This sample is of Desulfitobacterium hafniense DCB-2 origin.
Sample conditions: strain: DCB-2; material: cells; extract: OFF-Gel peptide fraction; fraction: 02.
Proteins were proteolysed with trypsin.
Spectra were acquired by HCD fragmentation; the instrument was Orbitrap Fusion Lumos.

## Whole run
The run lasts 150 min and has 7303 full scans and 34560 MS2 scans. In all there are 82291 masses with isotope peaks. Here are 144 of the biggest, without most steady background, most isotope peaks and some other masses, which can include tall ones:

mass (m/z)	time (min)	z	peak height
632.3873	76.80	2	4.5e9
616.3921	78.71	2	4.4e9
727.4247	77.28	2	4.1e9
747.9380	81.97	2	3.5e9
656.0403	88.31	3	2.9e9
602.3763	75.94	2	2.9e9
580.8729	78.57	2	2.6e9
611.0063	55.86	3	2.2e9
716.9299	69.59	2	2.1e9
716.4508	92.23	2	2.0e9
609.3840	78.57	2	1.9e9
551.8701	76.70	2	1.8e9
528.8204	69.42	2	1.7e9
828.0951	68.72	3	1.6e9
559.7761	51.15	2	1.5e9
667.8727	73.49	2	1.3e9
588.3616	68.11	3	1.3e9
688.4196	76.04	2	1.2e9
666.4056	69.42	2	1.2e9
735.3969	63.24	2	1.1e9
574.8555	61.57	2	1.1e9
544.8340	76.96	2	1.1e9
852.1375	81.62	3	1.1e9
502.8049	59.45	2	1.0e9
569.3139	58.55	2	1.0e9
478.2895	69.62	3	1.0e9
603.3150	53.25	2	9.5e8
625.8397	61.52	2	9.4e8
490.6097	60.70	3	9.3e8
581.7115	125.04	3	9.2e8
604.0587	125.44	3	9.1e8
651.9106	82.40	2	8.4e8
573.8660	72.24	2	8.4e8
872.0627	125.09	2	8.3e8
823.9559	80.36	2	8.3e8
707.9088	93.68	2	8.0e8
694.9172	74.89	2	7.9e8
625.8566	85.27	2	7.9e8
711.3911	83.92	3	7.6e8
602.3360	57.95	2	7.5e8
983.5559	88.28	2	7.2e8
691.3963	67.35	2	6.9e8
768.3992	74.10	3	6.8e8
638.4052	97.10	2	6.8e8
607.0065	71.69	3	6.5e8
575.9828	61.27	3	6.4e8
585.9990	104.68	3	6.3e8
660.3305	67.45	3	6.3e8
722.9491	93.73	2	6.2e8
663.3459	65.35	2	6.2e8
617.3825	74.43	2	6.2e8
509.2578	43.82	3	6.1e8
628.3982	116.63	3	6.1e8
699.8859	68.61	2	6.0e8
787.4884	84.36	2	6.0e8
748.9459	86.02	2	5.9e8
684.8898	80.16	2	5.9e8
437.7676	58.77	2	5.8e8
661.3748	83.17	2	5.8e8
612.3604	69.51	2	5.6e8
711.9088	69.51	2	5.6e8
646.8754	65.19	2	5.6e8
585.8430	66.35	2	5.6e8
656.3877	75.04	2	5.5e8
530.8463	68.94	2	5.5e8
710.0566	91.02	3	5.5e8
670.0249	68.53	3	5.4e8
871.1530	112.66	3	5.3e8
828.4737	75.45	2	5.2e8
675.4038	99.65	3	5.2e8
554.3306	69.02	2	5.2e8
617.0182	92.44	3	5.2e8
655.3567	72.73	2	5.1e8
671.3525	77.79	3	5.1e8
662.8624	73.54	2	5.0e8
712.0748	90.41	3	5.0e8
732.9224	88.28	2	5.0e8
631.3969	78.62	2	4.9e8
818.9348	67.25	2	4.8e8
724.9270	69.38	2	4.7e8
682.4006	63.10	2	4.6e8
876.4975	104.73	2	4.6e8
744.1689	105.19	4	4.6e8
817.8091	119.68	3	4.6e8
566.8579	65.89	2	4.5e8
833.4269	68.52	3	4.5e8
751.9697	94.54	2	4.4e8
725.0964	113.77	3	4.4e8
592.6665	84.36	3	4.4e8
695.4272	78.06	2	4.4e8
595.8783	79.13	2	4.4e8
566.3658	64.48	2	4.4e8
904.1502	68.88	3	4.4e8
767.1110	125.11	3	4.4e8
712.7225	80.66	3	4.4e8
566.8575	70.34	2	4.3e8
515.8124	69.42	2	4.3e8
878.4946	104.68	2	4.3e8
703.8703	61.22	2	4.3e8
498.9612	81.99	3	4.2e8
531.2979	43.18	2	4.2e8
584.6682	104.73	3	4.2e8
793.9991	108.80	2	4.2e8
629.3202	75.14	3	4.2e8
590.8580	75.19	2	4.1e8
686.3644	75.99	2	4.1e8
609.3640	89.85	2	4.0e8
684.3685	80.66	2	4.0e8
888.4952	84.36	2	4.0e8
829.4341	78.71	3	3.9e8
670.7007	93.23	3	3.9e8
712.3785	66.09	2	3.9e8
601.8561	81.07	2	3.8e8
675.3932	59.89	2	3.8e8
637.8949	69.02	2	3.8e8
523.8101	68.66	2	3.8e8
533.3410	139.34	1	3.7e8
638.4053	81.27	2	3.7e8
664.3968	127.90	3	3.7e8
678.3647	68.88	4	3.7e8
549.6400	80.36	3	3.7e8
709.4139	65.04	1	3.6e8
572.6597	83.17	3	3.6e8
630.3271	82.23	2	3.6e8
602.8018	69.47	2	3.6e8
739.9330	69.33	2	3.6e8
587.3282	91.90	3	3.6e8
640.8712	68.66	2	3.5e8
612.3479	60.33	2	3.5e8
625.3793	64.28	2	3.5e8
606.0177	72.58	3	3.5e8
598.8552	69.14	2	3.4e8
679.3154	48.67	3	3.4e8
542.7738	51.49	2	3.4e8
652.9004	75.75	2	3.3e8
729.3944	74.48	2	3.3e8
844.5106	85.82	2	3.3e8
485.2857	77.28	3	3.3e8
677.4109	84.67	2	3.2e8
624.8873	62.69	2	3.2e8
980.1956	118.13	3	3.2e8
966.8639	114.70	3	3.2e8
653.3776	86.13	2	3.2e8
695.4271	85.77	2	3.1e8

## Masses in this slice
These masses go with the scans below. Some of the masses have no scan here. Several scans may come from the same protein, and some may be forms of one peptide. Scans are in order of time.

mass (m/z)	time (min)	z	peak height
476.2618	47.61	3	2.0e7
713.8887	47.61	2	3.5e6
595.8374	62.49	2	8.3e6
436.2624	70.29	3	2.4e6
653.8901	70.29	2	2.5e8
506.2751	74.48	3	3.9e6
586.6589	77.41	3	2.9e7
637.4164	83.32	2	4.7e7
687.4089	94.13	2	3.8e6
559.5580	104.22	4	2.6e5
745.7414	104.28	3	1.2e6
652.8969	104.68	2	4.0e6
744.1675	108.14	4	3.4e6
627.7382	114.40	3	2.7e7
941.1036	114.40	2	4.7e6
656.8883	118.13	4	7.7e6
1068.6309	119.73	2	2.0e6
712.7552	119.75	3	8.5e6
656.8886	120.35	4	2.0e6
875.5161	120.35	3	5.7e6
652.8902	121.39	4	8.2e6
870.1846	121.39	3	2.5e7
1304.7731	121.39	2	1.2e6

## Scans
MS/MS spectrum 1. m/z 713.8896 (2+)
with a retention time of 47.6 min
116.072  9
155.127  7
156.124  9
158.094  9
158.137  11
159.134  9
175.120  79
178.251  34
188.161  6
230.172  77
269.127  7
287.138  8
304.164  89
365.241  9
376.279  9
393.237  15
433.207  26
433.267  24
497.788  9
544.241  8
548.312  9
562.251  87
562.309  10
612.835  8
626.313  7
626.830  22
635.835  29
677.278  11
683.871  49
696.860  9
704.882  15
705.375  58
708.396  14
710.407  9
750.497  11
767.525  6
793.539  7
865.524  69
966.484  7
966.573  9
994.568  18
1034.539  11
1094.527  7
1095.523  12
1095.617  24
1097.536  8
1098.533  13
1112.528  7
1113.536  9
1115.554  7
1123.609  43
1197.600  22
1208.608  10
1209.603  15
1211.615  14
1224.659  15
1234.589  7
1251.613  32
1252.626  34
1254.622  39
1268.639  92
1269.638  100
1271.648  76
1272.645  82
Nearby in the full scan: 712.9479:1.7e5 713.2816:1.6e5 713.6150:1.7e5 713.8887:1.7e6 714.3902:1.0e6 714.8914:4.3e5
First choice: (tmt)-YK(tmt)DEEER
ID confidence: 99%
Fragment assignments:
175.12,y1
304.16,y2
433.21,y3
562.25,y4
677.28,y5
1034.54,y6
393.24,b1
750.50,b2
865.52,b3
994.57,b4
497.79,b4 2+
1123.61,b5
562.31,b5 2+
626.83,b6 2+
158.09,y1-NH3
287.14,y2-NH3
544.24,y4-H2O
365.24,a1
966.57,a4
1095.62,a5
704.88,precursor-H2O 2+
705.38,precursor-NH3 2+
230.17,intact tag

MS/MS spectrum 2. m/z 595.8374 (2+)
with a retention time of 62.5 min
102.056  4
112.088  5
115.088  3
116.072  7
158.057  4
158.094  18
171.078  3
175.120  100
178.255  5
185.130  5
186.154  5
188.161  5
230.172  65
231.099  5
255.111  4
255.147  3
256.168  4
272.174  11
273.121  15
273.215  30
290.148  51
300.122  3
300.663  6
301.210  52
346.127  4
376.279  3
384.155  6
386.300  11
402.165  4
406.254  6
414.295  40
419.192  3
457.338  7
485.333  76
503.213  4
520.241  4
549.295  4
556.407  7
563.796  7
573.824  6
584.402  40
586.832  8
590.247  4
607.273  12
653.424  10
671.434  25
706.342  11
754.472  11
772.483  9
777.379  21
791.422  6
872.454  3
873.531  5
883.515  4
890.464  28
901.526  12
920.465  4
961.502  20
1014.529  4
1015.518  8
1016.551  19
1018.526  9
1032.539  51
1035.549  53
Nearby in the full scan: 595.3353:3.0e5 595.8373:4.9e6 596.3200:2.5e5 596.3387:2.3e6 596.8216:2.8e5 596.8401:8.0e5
First choice: (tmt)-ALAVSTEDR
ID confidence: 99%
Fragment assignments:
175.12,y1
290.15,y2
419.19,y3
520.24,y4
607.27,y5
706.34,y6
777.38,y7
890.46,y8
301.21,b1
414.30,b2
485.33,b3
584.40,b4
671.43,b5
772.48,b6
901.53,b7
1016.55,b8
158.09,y1-NH3
273.12,y2-NH3
402.17,y3-NH3
503.21,y4-NH3
590.25,y5-NH3
872.45,y8-H2O
653.42,b5-H2O
754.47,b6-H2O
883.52,b7-H2O
273.22,a1
386.30,a2
457.34,a3
556.41,a4
873.53,a7
586.83,precursor-H2O 2+
185.13,internal-LA
231.10,internal-TE
346.13,internal-TED
102.06,imm E
112.09,imm R-NH3
230.17,intact tag

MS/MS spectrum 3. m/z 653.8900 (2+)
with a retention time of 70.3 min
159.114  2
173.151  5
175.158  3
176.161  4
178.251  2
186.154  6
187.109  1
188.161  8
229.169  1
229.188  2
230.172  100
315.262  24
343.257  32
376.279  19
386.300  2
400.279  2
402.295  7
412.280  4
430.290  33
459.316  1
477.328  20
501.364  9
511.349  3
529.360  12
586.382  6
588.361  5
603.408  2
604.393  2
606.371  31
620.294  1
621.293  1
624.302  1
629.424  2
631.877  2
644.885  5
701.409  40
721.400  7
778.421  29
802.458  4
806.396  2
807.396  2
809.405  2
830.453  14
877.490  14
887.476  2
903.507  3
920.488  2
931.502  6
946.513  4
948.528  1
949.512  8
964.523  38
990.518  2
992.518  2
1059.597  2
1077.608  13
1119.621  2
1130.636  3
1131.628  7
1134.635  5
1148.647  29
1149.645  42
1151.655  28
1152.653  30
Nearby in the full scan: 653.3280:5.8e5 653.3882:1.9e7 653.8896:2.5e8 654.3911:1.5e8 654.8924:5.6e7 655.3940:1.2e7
First choice: (tmt)-LSVGDETK(tmt)
ID confidence: 99%
Fragment assignments:
376.28,y1
477.33,y2
606.37,y3
721.40,y4
778.42,y5
877.49,y6
964.52,y7
343.26,b1
430.29,b2
529.36,b3
586.38,b4
701.41,b5
830.45,b6
931.50,b7
459.32,y2-H2O
588.36,y3-H2O
946.51,y7-H2O
412.28,b2-H2O
511.35,b3-H2O
315.26,a1
402.30,a2
501.36,a3
802.46,a6
903.51,a7
644.89,precursor-H2O 2+
159.11,internal-SV-CO
187.11,internal-SV
230.17,intact tag

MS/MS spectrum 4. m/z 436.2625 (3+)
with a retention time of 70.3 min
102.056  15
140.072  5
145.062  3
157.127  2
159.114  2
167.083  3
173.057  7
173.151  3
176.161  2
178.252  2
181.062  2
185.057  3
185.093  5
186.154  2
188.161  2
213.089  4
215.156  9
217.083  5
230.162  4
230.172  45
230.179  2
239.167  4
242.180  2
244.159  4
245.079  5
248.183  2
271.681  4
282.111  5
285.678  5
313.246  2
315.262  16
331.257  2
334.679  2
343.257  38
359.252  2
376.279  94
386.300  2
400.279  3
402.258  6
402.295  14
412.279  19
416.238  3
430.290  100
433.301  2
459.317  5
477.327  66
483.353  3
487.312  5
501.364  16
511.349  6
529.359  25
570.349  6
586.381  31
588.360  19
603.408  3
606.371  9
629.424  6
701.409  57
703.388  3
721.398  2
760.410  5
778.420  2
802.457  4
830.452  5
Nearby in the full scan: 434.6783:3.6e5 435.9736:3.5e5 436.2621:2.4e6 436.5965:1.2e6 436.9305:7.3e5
Same neutral mass as scan 3, in a different charge state and at about the same time. Shared peaks include that scan's b4, b5, b6, y1, y2, y3, y4 and y5.
First choice: (tmt)-LSVGDETK(tmt)
ID confidence: 99%
Fragment assignments:
376.28,y1
477.33,y2
239.17,y2 2+
606.37,y3
721.40,y4
778.42,y5
343.26,b1
430.29,b2
529.36,b3
586.38,b4
701.41,b5
830.45,b6
359.25,y1-NH3
459.32,y2-H2O
230.16,y2-H2O 2+
588.36,y3-H2O
703.39,y4-H2O
760.41,y5-H2O
412.28,b2-H2O
511.35,b3-H2O
315.26,a1
402.30,a2
501.36,a3
802.46,a6
145.06,internal-GD-CO
173.06,internal-GD
217.08,internal-DE-CO
245.08,internal-DE
102.06,imm E
230.17,intact tag

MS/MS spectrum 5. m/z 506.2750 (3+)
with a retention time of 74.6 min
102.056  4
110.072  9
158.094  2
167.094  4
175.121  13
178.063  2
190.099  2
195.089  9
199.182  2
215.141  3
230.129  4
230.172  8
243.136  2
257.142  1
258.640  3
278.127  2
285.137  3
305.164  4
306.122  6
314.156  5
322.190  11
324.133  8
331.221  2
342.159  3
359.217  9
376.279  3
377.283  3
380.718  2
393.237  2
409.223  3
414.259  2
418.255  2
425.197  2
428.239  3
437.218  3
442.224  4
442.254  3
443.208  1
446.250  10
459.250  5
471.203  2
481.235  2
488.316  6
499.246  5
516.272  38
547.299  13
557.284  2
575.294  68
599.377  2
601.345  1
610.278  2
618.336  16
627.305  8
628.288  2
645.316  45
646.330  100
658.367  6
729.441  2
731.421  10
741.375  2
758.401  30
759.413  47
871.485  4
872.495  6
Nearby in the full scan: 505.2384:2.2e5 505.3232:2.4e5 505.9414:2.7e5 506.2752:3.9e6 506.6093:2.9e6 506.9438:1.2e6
First choice: (tmt)-ESEALLEGHFR
ID confidence: 99%
Fragment assignments:
175.12,y1
322.19,y2
459.25,y3
230.13,y3 2+
516.27,y4
258.64,y4 2+
645.32,y5
758.40,y6
871.49,y7
359.22,b1
446.25,b2
575.29,b3
646.33,b4
759.41,b5
872.50,b6
158.09,y1-NH3
305.16,y2-NH3
442.22,y3-NH3
499.25,y4-NH3
627.31,y5-H2O
628.29,y5-NH3
314.16,y5-H2O 2+
741.38,y6-NH3
428.24,b2-H2O
557.28,b3-H2O
331.22,a1
418.26,a2
547.30,a3
618.34,a4
731.42,a5
167.09,internal-GH-CO
195.09,internal-GH
215.14,internal-LE-CO
243.14,internal-LE
257.14,internal-HF-CO
285.14,internal-HF
306.12,internal-EGH-H2O
324.13,internal-EGH
342.16,internal-GHF
437.22,internal-LEGH
471.20,internal-EGHF
102.06,imm E
110.07,imm H
230.17,intact tag

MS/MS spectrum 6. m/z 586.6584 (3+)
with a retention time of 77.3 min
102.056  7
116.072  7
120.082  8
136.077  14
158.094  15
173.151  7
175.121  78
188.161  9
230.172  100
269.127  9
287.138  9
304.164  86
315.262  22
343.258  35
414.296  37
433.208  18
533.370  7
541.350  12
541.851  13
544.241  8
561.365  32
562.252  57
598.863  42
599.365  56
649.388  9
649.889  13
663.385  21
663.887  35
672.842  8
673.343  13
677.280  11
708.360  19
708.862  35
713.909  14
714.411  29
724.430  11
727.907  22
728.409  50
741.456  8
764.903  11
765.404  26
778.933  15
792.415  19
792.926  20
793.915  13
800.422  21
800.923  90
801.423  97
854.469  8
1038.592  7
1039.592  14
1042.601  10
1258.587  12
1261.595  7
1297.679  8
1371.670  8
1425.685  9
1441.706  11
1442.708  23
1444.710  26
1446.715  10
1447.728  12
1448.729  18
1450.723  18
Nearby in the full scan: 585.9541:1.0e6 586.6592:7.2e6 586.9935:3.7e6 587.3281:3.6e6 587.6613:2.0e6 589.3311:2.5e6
Compared with scan 1, the neutral mass is about 331.19 Da heavier. The peaks in common include that scan's y1, y2, y3, y4 and y5. Shifted by that mass, divided by the ion's charge: scan 1's b1 to 724.43 (b4 here), b4 2+ to 663.39 (b7 2+ here), b5 2+ to 727.91 (b8 2+ here).
First choice: (tmt)-LAFYK(tmt)DEEER
ID confidence: 99%
Fragment assignments:
175.12,y1
304.16,y2
433.21,y3
562.25,y4
677.28,y5
672.84,y8 2+
708.36,y9 2+
343.26,b1
414.30,b2
561.37,b3
724.43,b4
541.35,b5 2+
598.86,b6 2+
663.39,b7 2+
727.91,b8 2+
158.09,y1-NH3
287.14,y2-NH3
544.24,y4-H2O
315.26,a1
533.37,a3
765.40,internal-YK(tmt)DE
102.06,imm E
120.08,imm F
136.08,imm Y
230.17,intact tag
541.85,b5 2+ iso1
599.37,b6 2+ iso1
673.34,y8 2+ iso1

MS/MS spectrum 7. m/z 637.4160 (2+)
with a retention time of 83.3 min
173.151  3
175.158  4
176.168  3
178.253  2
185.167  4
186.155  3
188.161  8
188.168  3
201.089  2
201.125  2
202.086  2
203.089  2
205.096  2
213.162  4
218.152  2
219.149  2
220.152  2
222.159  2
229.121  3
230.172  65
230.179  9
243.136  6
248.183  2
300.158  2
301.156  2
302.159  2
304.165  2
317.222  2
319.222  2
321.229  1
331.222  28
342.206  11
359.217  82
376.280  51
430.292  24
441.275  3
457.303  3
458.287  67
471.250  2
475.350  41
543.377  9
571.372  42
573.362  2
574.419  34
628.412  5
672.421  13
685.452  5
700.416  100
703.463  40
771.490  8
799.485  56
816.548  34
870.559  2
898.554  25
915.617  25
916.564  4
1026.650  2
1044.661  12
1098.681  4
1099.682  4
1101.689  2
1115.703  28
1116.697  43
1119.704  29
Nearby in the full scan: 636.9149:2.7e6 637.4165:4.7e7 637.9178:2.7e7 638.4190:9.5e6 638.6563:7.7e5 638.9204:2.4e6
First choice: (tmt)-EVIEVVK(tmt)
ID confidence: 99%
Fragment assignments:
376.28,y1
475.35,y2
574.42,y3
703.46,y4
816.55,y5
915.62,y6
359.22,b1
458.29,b2
571.37,b3
700.42,b4
799.49,b5
898.55,b6
685.45,y4-H2O
331.22,a1
430.29,a2
543.38,a3
672.42,a4
771.49,a5
870.56,a6
628.41,precursor-H2O 2+
185.17,internal-VI-CO
201.13,internal-EV-CO
213.16,internal-VI
229.12,internal-EV
243.14,internal-IE
342.21,internal-VIE
441.28,internal-VIEV
230.17,intact tag

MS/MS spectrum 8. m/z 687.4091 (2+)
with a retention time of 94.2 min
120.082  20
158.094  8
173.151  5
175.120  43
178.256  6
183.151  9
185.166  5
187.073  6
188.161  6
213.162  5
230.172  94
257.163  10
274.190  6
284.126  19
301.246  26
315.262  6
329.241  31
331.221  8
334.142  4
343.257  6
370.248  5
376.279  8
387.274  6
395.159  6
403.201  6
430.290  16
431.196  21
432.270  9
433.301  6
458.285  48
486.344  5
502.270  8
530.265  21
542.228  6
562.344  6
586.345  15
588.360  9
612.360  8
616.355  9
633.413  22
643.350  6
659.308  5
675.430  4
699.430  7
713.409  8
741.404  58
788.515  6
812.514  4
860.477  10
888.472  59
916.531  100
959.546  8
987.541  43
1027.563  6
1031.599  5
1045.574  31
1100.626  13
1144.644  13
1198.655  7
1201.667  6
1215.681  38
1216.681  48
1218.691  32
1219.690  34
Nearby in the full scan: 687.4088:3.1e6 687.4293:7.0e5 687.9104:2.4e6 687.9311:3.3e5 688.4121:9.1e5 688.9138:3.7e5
First choice: (tmt)-VEPGQ(deam)FVIVR
ID confidence: 99%
Fragment assignments:
175.12,y1
274.19,y2
387.27,y3
486.34,y4
633.41,y5
916.53,y8
1045.57,y9
329.24,b1
458.29,b2
612.36,b4
741.40,b5
888.47,b6
987.54,b7
1100.63,b8
158.09,y1-NH3
257.16,y2-NH3
370.25,y3-NH3
1027.56,y9-H2O
301.25,a1
430.29,a2
713.41,a5
860.48,a6
959.55,a7
185.17,internal-VI-CO
187.07,internal-GQ(deam)
213.16,internal-VI
284.13,internal-EPG
334.14,internal-GQ(deam)F
431.20,internal-PGQ(deam)F
530.27,internal-PGQ(deam)FV
643.35,internal-PGQ(deam)FVI
120.08,imm F
230.17,intact tag

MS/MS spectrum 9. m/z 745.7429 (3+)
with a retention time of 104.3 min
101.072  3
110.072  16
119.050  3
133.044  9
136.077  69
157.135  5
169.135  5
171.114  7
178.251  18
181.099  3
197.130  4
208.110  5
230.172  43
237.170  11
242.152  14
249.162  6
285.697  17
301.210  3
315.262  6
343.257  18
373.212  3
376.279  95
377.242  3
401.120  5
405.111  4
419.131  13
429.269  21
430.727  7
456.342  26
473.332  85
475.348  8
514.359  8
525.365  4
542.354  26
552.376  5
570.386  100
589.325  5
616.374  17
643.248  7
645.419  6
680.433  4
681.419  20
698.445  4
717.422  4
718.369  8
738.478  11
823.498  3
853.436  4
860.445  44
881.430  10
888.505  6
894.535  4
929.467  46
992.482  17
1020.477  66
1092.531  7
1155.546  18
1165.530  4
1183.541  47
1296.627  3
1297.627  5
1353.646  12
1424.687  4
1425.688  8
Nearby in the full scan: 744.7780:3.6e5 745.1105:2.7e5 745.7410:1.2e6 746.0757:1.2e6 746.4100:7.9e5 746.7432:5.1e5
First choice: (tmt)-ILC(cam)EDC(cam)YIGALQPPK(tmt)
ID confidence: 99%
Fragment assignments:
376.28,y1
473.33,y2
237.17,y2 2+
570.39,y3
285.70,y3 2+
698.45,y4
343.26,b1
456.34,b2
616.37,b3
860.45,b5
1020.48,b6
1183.54,b7
1296.63,b8
1353.65,b9
1424.69,b10
552.38,y3-H2O
680.43,y4-H2O
681.42,y4-NH3
881.43,y13-H2O 2+
1165.53,b7-H2O
315.26,a1
992.48,a6
1155.55,a7
171.11,internal-IG
242.15,internal-LQ
405.11,internal-C(cam)ED
101.07,imm Q
133.04,imm C(cam)
136.08,imm Y
230.17,intact tag
1297.63,b8 iso1
1425.69,b10 iso1

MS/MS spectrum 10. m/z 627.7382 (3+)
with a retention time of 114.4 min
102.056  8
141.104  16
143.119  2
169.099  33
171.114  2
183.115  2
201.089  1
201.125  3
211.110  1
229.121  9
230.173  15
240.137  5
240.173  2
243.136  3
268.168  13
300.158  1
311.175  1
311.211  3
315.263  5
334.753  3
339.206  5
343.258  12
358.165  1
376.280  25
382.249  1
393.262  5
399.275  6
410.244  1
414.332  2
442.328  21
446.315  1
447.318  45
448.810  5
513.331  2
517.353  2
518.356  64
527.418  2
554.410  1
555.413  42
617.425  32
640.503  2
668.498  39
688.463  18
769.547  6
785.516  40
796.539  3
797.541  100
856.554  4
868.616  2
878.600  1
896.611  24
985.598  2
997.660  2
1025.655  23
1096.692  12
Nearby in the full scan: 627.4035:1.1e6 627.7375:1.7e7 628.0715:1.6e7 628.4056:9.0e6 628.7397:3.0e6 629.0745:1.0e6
First choice: (tmt)-IVLLEVEAPAVAAK(tmt)
ID confidence: 99%
Fragment assignments:
376.28,y1
447.32,y2
518.36,y3
617.43,y4
688.46,y5
785.52,y6
393.26,y6 2+
856.55,y7
985.60,y8
343.26,b1
442.33,b2
555.41,b3
668.50,b4
797.54,b5
896.61,b6
1025.66,b7
1096.69,b8
878.60,b6-H2O
315.26,a1
414.33,a2
527.42,a3
640.50,a4
769.55,a5
868.62,a6
997.66,a7
141.10,internal-AP-CO
143.12,internal-AV-CO
169.10,internal-AP
171.11,internal-AV
201.09,internal-EA
201.13,internal-EV-CO
211.11,internal-EV-H2O
229.12,internal-EV
240.14,internal-APA
243.14,internal-LE
268.17,internal-PAV
300.16,internal-VEA
339.21,internal-APAV
358.17,internal-EVE
410.24,internal-PAVAA
102.06,imm E
230.17,intact tag

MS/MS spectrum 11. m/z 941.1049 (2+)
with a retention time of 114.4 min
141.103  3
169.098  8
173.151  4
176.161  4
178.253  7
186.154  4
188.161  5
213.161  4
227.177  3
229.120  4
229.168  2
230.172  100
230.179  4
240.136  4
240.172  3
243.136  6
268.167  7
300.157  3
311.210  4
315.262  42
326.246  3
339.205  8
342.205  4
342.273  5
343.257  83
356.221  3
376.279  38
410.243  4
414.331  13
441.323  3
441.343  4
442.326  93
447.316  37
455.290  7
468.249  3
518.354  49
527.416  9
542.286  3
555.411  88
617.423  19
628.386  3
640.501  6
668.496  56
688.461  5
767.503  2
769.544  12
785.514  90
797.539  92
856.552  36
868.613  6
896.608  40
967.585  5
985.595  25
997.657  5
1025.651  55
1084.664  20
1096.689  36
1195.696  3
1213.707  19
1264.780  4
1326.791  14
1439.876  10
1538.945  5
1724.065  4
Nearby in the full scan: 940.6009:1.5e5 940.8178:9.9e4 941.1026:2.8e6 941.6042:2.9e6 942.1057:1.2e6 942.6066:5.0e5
Same neutral mass as scan 10, at another charge and at about the same time. Recurring here: that scan's y1, y2, y3, y4, y5, y6, y7 and y8.
First choice: (tmt)-IVLLEVEAPAVAAK(tmt)
ID confidence: 99%
Fragment assignments:
376.28,y1
447.32,y2
518.35,y3
617.42,y4
688.46,y5
785.51,y6
856.55,y7
985.60,y8
1084.66,y9
1213.71,y10
1326.79,y11
1439.88,y12
1538.95,y13
343.26,b1
442.33,b2
555.41,b3
668.50,b4
797.54,b5
896.61,b6
1025.65,b7
1096.69,b8
1264.78,b10
967.59,y8-H2O
1195.70,y10-H2O
315.26,a1
414.33,a2
527.42,a3
640.50,a4
769.54,a5
868.61,a6
997.66,a7
141.10,internal-AP-CO
169.10,internal-AP
213.16,internal-VL
227.18,internal-LL
229.12,internal-EV
240.14,internal-APA
243.14,internal-LE
268.17,internal-PAV
300.16,internal-VEA
326.25,internal-VLL
339.21,internal-APAV
342.21,internal-LEV
356.22,internal-LLE
410.24,internal-PAVAA
455.29,internal-VLLE
230.17,intact tag

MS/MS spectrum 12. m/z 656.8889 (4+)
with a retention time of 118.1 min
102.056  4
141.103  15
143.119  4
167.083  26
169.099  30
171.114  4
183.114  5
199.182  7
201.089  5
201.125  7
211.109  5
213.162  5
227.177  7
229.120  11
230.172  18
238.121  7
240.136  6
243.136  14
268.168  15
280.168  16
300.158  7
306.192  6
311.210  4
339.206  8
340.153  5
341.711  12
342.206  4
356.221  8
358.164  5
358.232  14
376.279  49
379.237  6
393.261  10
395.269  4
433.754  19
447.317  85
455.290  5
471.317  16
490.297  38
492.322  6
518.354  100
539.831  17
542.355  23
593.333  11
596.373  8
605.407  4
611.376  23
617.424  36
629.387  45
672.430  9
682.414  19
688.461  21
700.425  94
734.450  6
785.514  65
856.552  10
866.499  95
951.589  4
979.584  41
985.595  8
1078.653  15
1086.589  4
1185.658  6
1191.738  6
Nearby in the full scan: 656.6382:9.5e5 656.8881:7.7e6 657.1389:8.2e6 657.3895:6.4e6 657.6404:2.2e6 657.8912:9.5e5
Relative to scan 11, this peptide measures about 743.33 Da heavier. The peaks in common include that scan's y1, y2, y3, y4, y5, y6, y7 and y8. Moved by the same mass: that scan's b1 to 1086.59 (b8 here), b2 to 1185.66 (b9 here).
First choice: (tmt)-QLASAP(ox)C(cam)IVLLEVEAPAVAAK(tmt)
ID confidence: 75%
Fragment assignments:
376.28,y1
447.32,y2
518.35,y3
617.42,y4
688.46,y5
785.51,y6
393.26,y6 2+
856.55,y7
985.60,y8
358.23,b1
471.32,b2
542.36,b3
629.39,b4
700.43,b5
1086.59,b8
1185.66,b9
611.38,b4-H2O
682.41,b5-H2O
672.43,a5
141.10,internal-AP-CO
143.12,internal-AV-CO
169.10,internal-AP
171.11,internal-AV
199.18,internal-LL-CO
201.09,internal-EA
201.13,internal-EV-CO
211.11,internal-EV-H2O
213.16,internal-IV
227.18,internal-LL
229.12,internal-EV
240.14,internal-APA
243.14,internal-LE
268.17,internal-PAV
300.16,internal-VEA
339.21,internal-APAV
340.15,internal-EVE-H2O
342.21,internal-LEV
356.22,internal-LLE
358.16,internal-EVE
455.29,internal-VLLE
102.06,imm E
230.17,intact tag

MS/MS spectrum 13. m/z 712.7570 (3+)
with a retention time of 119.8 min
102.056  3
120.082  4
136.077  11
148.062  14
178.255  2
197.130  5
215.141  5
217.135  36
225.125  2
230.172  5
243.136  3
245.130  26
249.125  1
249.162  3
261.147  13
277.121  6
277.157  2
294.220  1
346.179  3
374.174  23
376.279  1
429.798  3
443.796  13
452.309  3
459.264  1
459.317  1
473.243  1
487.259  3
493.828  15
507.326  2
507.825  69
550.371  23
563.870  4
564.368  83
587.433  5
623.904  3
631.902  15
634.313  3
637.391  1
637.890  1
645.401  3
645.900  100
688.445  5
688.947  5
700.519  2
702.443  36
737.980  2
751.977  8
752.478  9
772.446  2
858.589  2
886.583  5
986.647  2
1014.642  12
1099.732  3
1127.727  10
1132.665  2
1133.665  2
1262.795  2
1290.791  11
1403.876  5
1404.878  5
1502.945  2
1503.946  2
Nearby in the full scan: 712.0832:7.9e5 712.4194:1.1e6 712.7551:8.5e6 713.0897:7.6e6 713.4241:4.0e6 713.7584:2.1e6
First choice: (tmt)-K(tmt)IGEQIYIVPFELE
ID confidence: 99%
Fragment assignments:
148.06,y1
261.15,y2
634.31,y5
587.43,b1
294.22,b1 2+
700.52,b2
886.58,b4
443.80,b4 2+
1014.64,b5
507.83,b5 2+
1127.73,b6
564.37,b6 2+
1290.79,b7
645.90,b7 2+
1403.88,b8
702.44,b8 2+
1502.95,b9
751.98,b9 2+
243.14,y2-H2O
637.39,b7-NH3 2+
858.59,a4
986.65,a5
1099.73,a6
1262.80,a7
197.13,internal-VP
217.14,internal-PF-CO
245.13,internal-PF
249.13,internal-FE-CO
249.16,internal-IY-CO
277.12,internal-FE
277.16,internal-IY
374.17,internal-PFE
473.24,internal-VPFE
487.26,internal-PFEL
102.06,imm E
120.08,imm F
136.08,imm Y
230.17,intact tag
637.89,b7-NH3 2+ iso1
752.48,b9 2+ iso1
1404.88,b8 iso1
1503.95,b9 iso1

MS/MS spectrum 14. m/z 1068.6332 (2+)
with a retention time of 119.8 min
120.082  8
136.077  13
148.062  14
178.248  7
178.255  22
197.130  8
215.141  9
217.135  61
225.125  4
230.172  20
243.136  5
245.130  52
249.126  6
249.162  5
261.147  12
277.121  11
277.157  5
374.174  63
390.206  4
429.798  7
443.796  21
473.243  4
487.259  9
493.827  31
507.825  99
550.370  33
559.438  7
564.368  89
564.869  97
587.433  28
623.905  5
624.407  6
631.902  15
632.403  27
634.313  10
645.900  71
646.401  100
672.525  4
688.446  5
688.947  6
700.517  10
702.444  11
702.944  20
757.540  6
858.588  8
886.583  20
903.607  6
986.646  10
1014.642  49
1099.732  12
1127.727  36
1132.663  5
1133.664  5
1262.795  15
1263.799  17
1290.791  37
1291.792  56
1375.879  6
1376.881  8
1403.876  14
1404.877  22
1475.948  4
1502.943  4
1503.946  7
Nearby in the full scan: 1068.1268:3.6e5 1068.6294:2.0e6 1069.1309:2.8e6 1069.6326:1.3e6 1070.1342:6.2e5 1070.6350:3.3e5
Same neutral mass as scan 13, at another charge and at about the same time. Shared peaks include that scan's b7, b7 2+, b8, b8 2+, b9, y1, y2 and y5.
First choice: (tmt)-K(tmt)IGEQIYIVPFELE
ID confidence: 99%
Fragment assignments:
148.06,y1
261.15,y2
634.31,y5
587.43,b1
700.52,b2
757.54,b3
886.58,b4
1014.64,b5
1127.73,b6
1290.79,b7
645.90,b7 2+
1403.88,b8
702.44,b8 2+
1502.94,b9
243.14,y2-H2O
559.44,a1
672.53,a2
858.59,a4
986.65,a5
1099.73,a6
1262.80,a7
1375.88,a8
374.17,internal-PFE
390.21,internal-FEL
473.24,internal-VPFE
487.26,internal-PFEL
120.08,imm F
136.08,imm Y
230.17,intact tag
646.40,b7 2+ iso1
1263.80,a7 iso1
1291.79,b7 iso1
1376.88,a8 iso1
1404.88,b8 iso1

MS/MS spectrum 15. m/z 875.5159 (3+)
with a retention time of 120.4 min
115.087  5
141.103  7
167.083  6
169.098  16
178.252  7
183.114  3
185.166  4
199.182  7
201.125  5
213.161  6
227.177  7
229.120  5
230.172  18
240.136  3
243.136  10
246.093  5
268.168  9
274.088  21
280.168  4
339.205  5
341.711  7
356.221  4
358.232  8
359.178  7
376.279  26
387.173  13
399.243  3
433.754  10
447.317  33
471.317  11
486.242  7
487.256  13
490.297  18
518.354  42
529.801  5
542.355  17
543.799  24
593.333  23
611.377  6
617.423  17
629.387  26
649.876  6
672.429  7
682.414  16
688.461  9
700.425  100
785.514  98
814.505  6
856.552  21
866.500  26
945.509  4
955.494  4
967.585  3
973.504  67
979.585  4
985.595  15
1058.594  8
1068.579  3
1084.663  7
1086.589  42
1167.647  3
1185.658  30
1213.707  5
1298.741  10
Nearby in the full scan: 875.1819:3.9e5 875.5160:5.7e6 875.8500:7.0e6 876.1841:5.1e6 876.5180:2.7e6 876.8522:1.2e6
Compared with scan 11, this peptide measures about 743.33 Da heavier. Shared peaks include scan 11's y3, y4, y5, y6, y7, y8, y9 and y10. Shifted by that mass: that scan's b1 to 1086.59 (b8 here), b2 to 1185.66 (b9 here), b3 to 1298.74 (b10 here).
First choice: (tmt)-QLASAP(ox)C(cam)IVLLEVEAPAVAAK(tmt)
ID confidence: 90%
Fragment assignments:
376.28,y1
447.32,y2
518.35,y3
617.42,y4
688.46,y5
785.51,y6
856.55,y7
985.60,y8
1084.66,y9
1213.71,y10
358.23,b1
471.32,b2
542.36,b3
629.39,b4
700.43,b5
973.50,b7
1086.59,b8
1185.66,b9
1298.74,b10
967.59,y8-H2O
611.38,b4-H2O
682.41,b5-H2O
955.49,b7-H2O
1068.58,b8-H2O
1167.65,b9-H2O
672.43,a5
945.51,a7
1058.59,a8
141.10,internal-AP-CO
169.10,internal-AP
185.17,internal-IV-CO
199.18,internal-LL-CO
201.13,internal-EV-CO
213.16,internal-IV
227.18,internal-LL
229.12,internal-EV
240.14,internal-APA
243.14,internal-LE
246.09,internal-P(ox)C(cam)-CO
268.17,internal-PAV
274.09,internal-P(ox)C(cam)
339.21,internal-APAV
356.22,internal-LLE
387.17,internal-P(ox)C(cam)I
486.24,internal-P(ox)C(cam)IV
230.17,intact tag

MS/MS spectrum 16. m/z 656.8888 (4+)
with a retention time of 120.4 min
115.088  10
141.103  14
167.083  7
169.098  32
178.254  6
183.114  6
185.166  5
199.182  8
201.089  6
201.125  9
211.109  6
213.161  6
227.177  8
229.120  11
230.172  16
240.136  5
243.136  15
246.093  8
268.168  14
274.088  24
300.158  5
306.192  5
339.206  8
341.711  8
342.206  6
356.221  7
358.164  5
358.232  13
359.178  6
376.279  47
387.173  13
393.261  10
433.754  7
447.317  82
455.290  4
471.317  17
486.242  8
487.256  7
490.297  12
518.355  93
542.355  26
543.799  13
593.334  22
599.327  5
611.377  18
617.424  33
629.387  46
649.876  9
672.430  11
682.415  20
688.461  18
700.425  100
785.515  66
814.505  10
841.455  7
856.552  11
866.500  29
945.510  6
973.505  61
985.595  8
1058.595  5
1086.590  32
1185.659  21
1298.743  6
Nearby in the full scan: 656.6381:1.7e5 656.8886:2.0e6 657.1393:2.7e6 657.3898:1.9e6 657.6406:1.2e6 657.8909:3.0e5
Same neutral mass as scan 15, in a different charge state and at about the same time. Shared peaks include that scan's y1, y2, y3, y4, y5, y6, y7 and y8.
First choice: (tmt)-QLASAP(ox)C(cam)IVLLEVEAPAVAAK(tmt)
ID confidence: 90%
Fragment assignments:
376.28,y1
447.32,y2
518.36,y3
617.42,y4
688.46,y5
785.52,y6
393.26,y6 2+
856.55,y7
985.60,y8
358.23,b1
471.32,b2
542.36,b3
629.39,b4
700.43,b5
973.51,b7
1086.59,b8
1185.66,b9
1298.74,b10
611.38,b4-H2O
682.42,b5-H2O
672.43,a5
945.51,a7
1058.60,a8
141.10,internal-AP-CO
169.10,internal-AP
185.17,internal-IV-CO
199.18,internal-LL-CO
201.09,internal-EA
201.13,internal-EV-CO
211.11,internal-EV-H2O
213.16,internal-IV
227.18,internal-LL
229.12,internal-EV
240.14,internal-APA
243.14,internal-LE
246.09,internal-P(ox)C(cam)-CO
268.17,internal-PAV
274.09,internal-P(ox)C(cam)
300.16,internal-VEA
339.21,internal-APAV
342.21,internal-LEV
356.22,internal-LLE
358.16,internal-EVE
387.17,internal-P(ox)C(cam)I
455.29,internal-VLLE
486.24,internal-P(ox)C(cam)IV
599.33,internal-P(ox)C(cam)IVL
230.17,intact tag

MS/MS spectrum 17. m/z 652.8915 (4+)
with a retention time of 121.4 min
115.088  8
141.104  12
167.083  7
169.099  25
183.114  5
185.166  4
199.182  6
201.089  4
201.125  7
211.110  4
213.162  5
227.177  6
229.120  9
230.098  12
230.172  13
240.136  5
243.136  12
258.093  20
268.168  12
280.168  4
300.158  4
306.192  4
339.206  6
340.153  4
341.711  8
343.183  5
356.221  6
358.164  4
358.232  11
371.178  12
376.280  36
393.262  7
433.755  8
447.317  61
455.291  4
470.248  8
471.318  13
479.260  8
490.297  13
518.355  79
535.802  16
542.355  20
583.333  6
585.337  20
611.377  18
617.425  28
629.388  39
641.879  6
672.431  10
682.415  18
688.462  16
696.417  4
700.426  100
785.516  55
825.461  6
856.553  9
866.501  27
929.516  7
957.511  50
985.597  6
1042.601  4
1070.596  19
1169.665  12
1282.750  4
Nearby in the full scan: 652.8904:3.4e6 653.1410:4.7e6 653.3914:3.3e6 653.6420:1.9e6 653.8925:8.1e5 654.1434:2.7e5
Against scan 15, the neutral mass is about 15.99 Da lighter. Shared peaks include scan 15's y1, y2, y3, y4, y5, y6, y7 and y8. Moved by the same mass: scan 15's b7 to 957.51, b8 to 1070.60, b9 to 1169.67, b10 to 1282.75.
First choice: (tmt)-QLASAPC(cam)IVLLEVEAPAVAAK(tmt)
ID confidence: 99%
Fragment assignments:
376.28,y1
447.32,y2
518.36,y3
617.43,y4
688.46,y5
785.52,y6
393.26,y6 2+
856.55,y7
985.60,y8
358.23,b1
471.32,b2
542.36,b3
629.39,b4
700.43,b5
957.51,b7
1070.60,b8
1169.67,b9
1282.75,b10
611.38,b4-H2O
682.42,b5-H2O
672.43,a5
929.52,a7
1042.60,a8
141.10,internal-AP-CO
169.10,internal-AP
185.17,internal-IV-CO
199.18,internal-LL-CO
201.09,internal-EA
201.13,internal-EV-CO
211.11,internal-EV-H2O
213.16,internal-IV
227.18,internal-LL
229.12,internal-EV
230.10,internal-PC(cam)-CO
240.14,internal-APA
243.14,internal-LE
258.09,internal-PC(cam)
268.17,internal-PAV
300.16,internal-VEA
339.21,internal-APAV
340.15,internal-EVE-H2O
356.22,internal-LLE
358.16,internal-EVE
371.18,internal-PC(cam)I
455.29,internal-VLLE
470.25,internal-PC(cam)IV
583.33,internal-PC(cam)IVL
696.42,internal-PC(cam)IVLL
230.17,intact tag

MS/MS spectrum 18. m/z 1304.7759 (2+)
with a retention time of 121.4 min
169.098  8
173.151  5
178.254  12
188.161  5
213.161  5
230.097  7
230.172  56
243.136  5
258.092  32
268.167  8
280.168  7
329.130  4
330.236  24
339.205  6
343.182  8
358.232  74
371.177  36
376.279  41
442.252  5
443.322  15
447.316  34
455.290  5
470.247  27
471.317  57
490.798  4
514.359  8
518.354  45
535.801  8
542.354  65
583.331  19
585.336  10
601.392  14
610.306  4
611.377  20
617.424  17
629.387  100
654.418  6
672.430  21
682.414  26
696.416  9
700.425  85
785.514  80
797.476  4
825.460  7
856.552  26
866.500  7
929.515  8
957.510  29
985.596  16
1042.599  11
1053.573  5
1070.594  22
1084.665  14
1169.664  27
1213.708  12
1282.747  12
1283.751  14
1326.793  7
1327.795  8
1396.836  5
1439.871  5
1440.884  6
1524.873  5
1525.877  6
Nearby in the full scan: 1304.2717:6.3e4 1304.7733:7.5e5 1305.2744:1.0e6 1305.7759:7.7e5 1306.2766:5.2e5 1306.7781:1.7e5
Same neutral mass as scan 17, at another charge and at about the same time. The peaks in common include scan 17's b10, y1, y2, y3, y4, y6, y7 and y8.
First choice: (tmt)-QLASAPC(cam)IVLLEVEAPAVAAK(tmt)
ID confidence: 99%
Fragment assignments:
376.28,y1
447.32,y2
518.35,y3
617.42,y4
785.51,y6
856.55,y7
985.60,y8
1084.67,y9
1213.71,y10
1326.79,y11
1439.87,y12
358.23,b1
471.32,b2
542.35,b3
629.39,b4
700.43,b5
797.48,b6
957.51,b7
1070.59,b8
1169.66,b9
1282.75,b10
1524.87,b12
611.38,b4-H2O
682.41,b5-H2O
1053.57,b8-NH3
330.24,a1
443.32,a2
514.36,a3
601.39,a4
672.43,a5
929.52,a7
1042.60,a8
169.10,internal-AP
213.16,internal-IV
230.10,internal-PC(cam)-CO
243.14,internal-LE
258.09,internal-PC(cam)
268.17,internal-PAV
329.13,internal-APC(cam)
339.21,internal-APAV
371.18,internal-PC(cam)I
455.29,internal-VLLE
470.25,internal-PC(cam)IV
583.33,internal-PC(cam)IVL
696.42,internal-PC(cam)IVLL
230.17,intact tag
1283.75,b10 iso1
1327.80,y11 iso1
1440.88,y12 iso1
1525.88,b12 iso1

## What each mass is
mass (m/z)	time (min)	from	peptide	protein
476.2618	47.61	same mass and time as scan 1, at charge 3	(tmt)-YK(tmt)DEEER	Oxidoreductase FAD/NAD(P)-binding domain protein (B8FQ59)
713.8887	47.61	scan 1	(tmt)-YK(tmt)DEEER	Oxidoreductase FAD/NAD(P)-binding domain protein (B8FQ59)
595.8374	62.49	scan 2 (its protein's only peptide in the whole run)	(tmt)-ALAVSTEDR	Tricarboxylic transport membrane protein (B8FR96) (rests on one peptide)
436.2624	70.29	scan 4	(tmt)-LSVGDETK(tmt)	Oxidoreductase FAD/NAD(P)-binding domain protein (B8FQ59)
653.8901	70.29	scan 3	(tmt)-LSVGDETK(tmt)	Oxidoreductase FAD/NAD(P)-binding domain protein (B8FQ59)
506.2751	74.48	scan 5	(tmt)-ESEALLEGHFR	pyrE
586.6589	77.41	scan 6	(tmt)-LAFYK(tmt)DEEER	Oxidoreductase FAD/NAD(P)-binding domain protein (B8FQ59)
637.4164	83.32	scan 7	(tmt)-EVIEVVK(tmt)	pyrE
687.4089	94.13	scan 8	(tmt)-VEPGQ(deam)FVIVR	Oxidoreductase FAD/NAD(P)-binding domain protein (B8FQ59)
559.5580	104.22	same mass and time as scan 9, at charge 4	(tmt)-ILC(cam)EDC(cam)YIGALQPPK(tmt)	LIM zinc-binding domain-containing protein (B8FUF4)
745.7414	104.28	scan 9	(tmt)-ILC(cam)EDC(cam)YIGALQPPK(tmt)	LIM zinc-binding domain-containing protein (B8FUF4)
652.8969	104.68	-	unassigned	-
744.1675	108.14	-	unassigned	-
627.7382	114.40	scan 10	(tmt)-IVLLEVEAPAVAAK(tmt)	Oxidoreductase FAD/NAD(P)-binding domain protein (B8FQ59)
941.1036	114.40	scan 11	(tmt)-IVLLEVEAPAVAAK(tmt)	Oxidoreductase FAD/NAD(P)-binding domain protein (B8FQ59)
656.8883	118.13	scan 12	(tmt)-QLASAP(ox)C(cam)IVLLEVEAPAVAAK(tmt) (uncertain)	Oxidoreductase FAD/NAD(P)-binding domain protein (B8FQ59), if the peptide is right
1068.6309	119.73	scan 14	(tmt)-K(tmt)IGEQIYIVPFELE	LIM zinc-binding domain-containing protein (B8FUF4)
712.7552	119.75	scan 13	(tmt)-K(tmt)IGEQIYIVPFELE	LIM zinc-binding domain-containing protein (B8FUF4)
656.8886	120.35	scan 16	(tmt)-QLASAP(ox)C(cam)IVLLEVEAPAVAAK(tmt)	Oxidoreductase FAD/NAD(P)-binding domain protein (B8FQ59)
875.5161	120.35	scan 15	(tmt)-QLASAP(ox)C(cam)IVLLEVEAPAVAAK(tmt)	Oxidoreductase FAD/NAD(P)-binding domain protein (B8FQ59)
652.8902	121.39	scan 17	(tmt)-QLASAPC(cam)IVLLEVEAPAVAAK(tmt)	Oxidoreductase FAD/NAD(P)-binding domain protein (B8FQ59)
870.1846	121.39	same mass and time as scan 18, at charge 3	(tmt)-QLASAPC(cam)IVLLEVEAPAVAAK(tmt)	Oxidoreductase FAD/NAD(P)-binding domain protein (B8FQ59)
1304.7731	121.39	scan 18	(tmt)-QLASAPC(cam)IVLLEVEAPAVAAK(tmt)	Oxidoreductase FAD/NAD(P)-binding domain protein (B8FQ59)

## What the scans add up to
- Scans 1, 3, 4, 6, 8, 10, 11, 15, 16, 17 and 18: 6 peptides of Oxidoreductase FAD/NAD(P)-binding domain protein (Dhaf_3502, B8FQ59). These scans cover residues 9-39, 229-236 and 259-268 of its 282 residues. Scan 12 may belong here too.
- Scans 5 and 7: 2 peptides of Orotate phosphoribosyltransferase (pyrE, B8FT06). These scans cover residues 19-29 and 132-138 of its 201 residues.
- Scans 9, 13 and 14: 2 peptides of LIM zinc-binding domain-containing protein (Dhaf_2541, B8FUF4). These scans cover residues 22-36 and 111-124 of its 124 residues.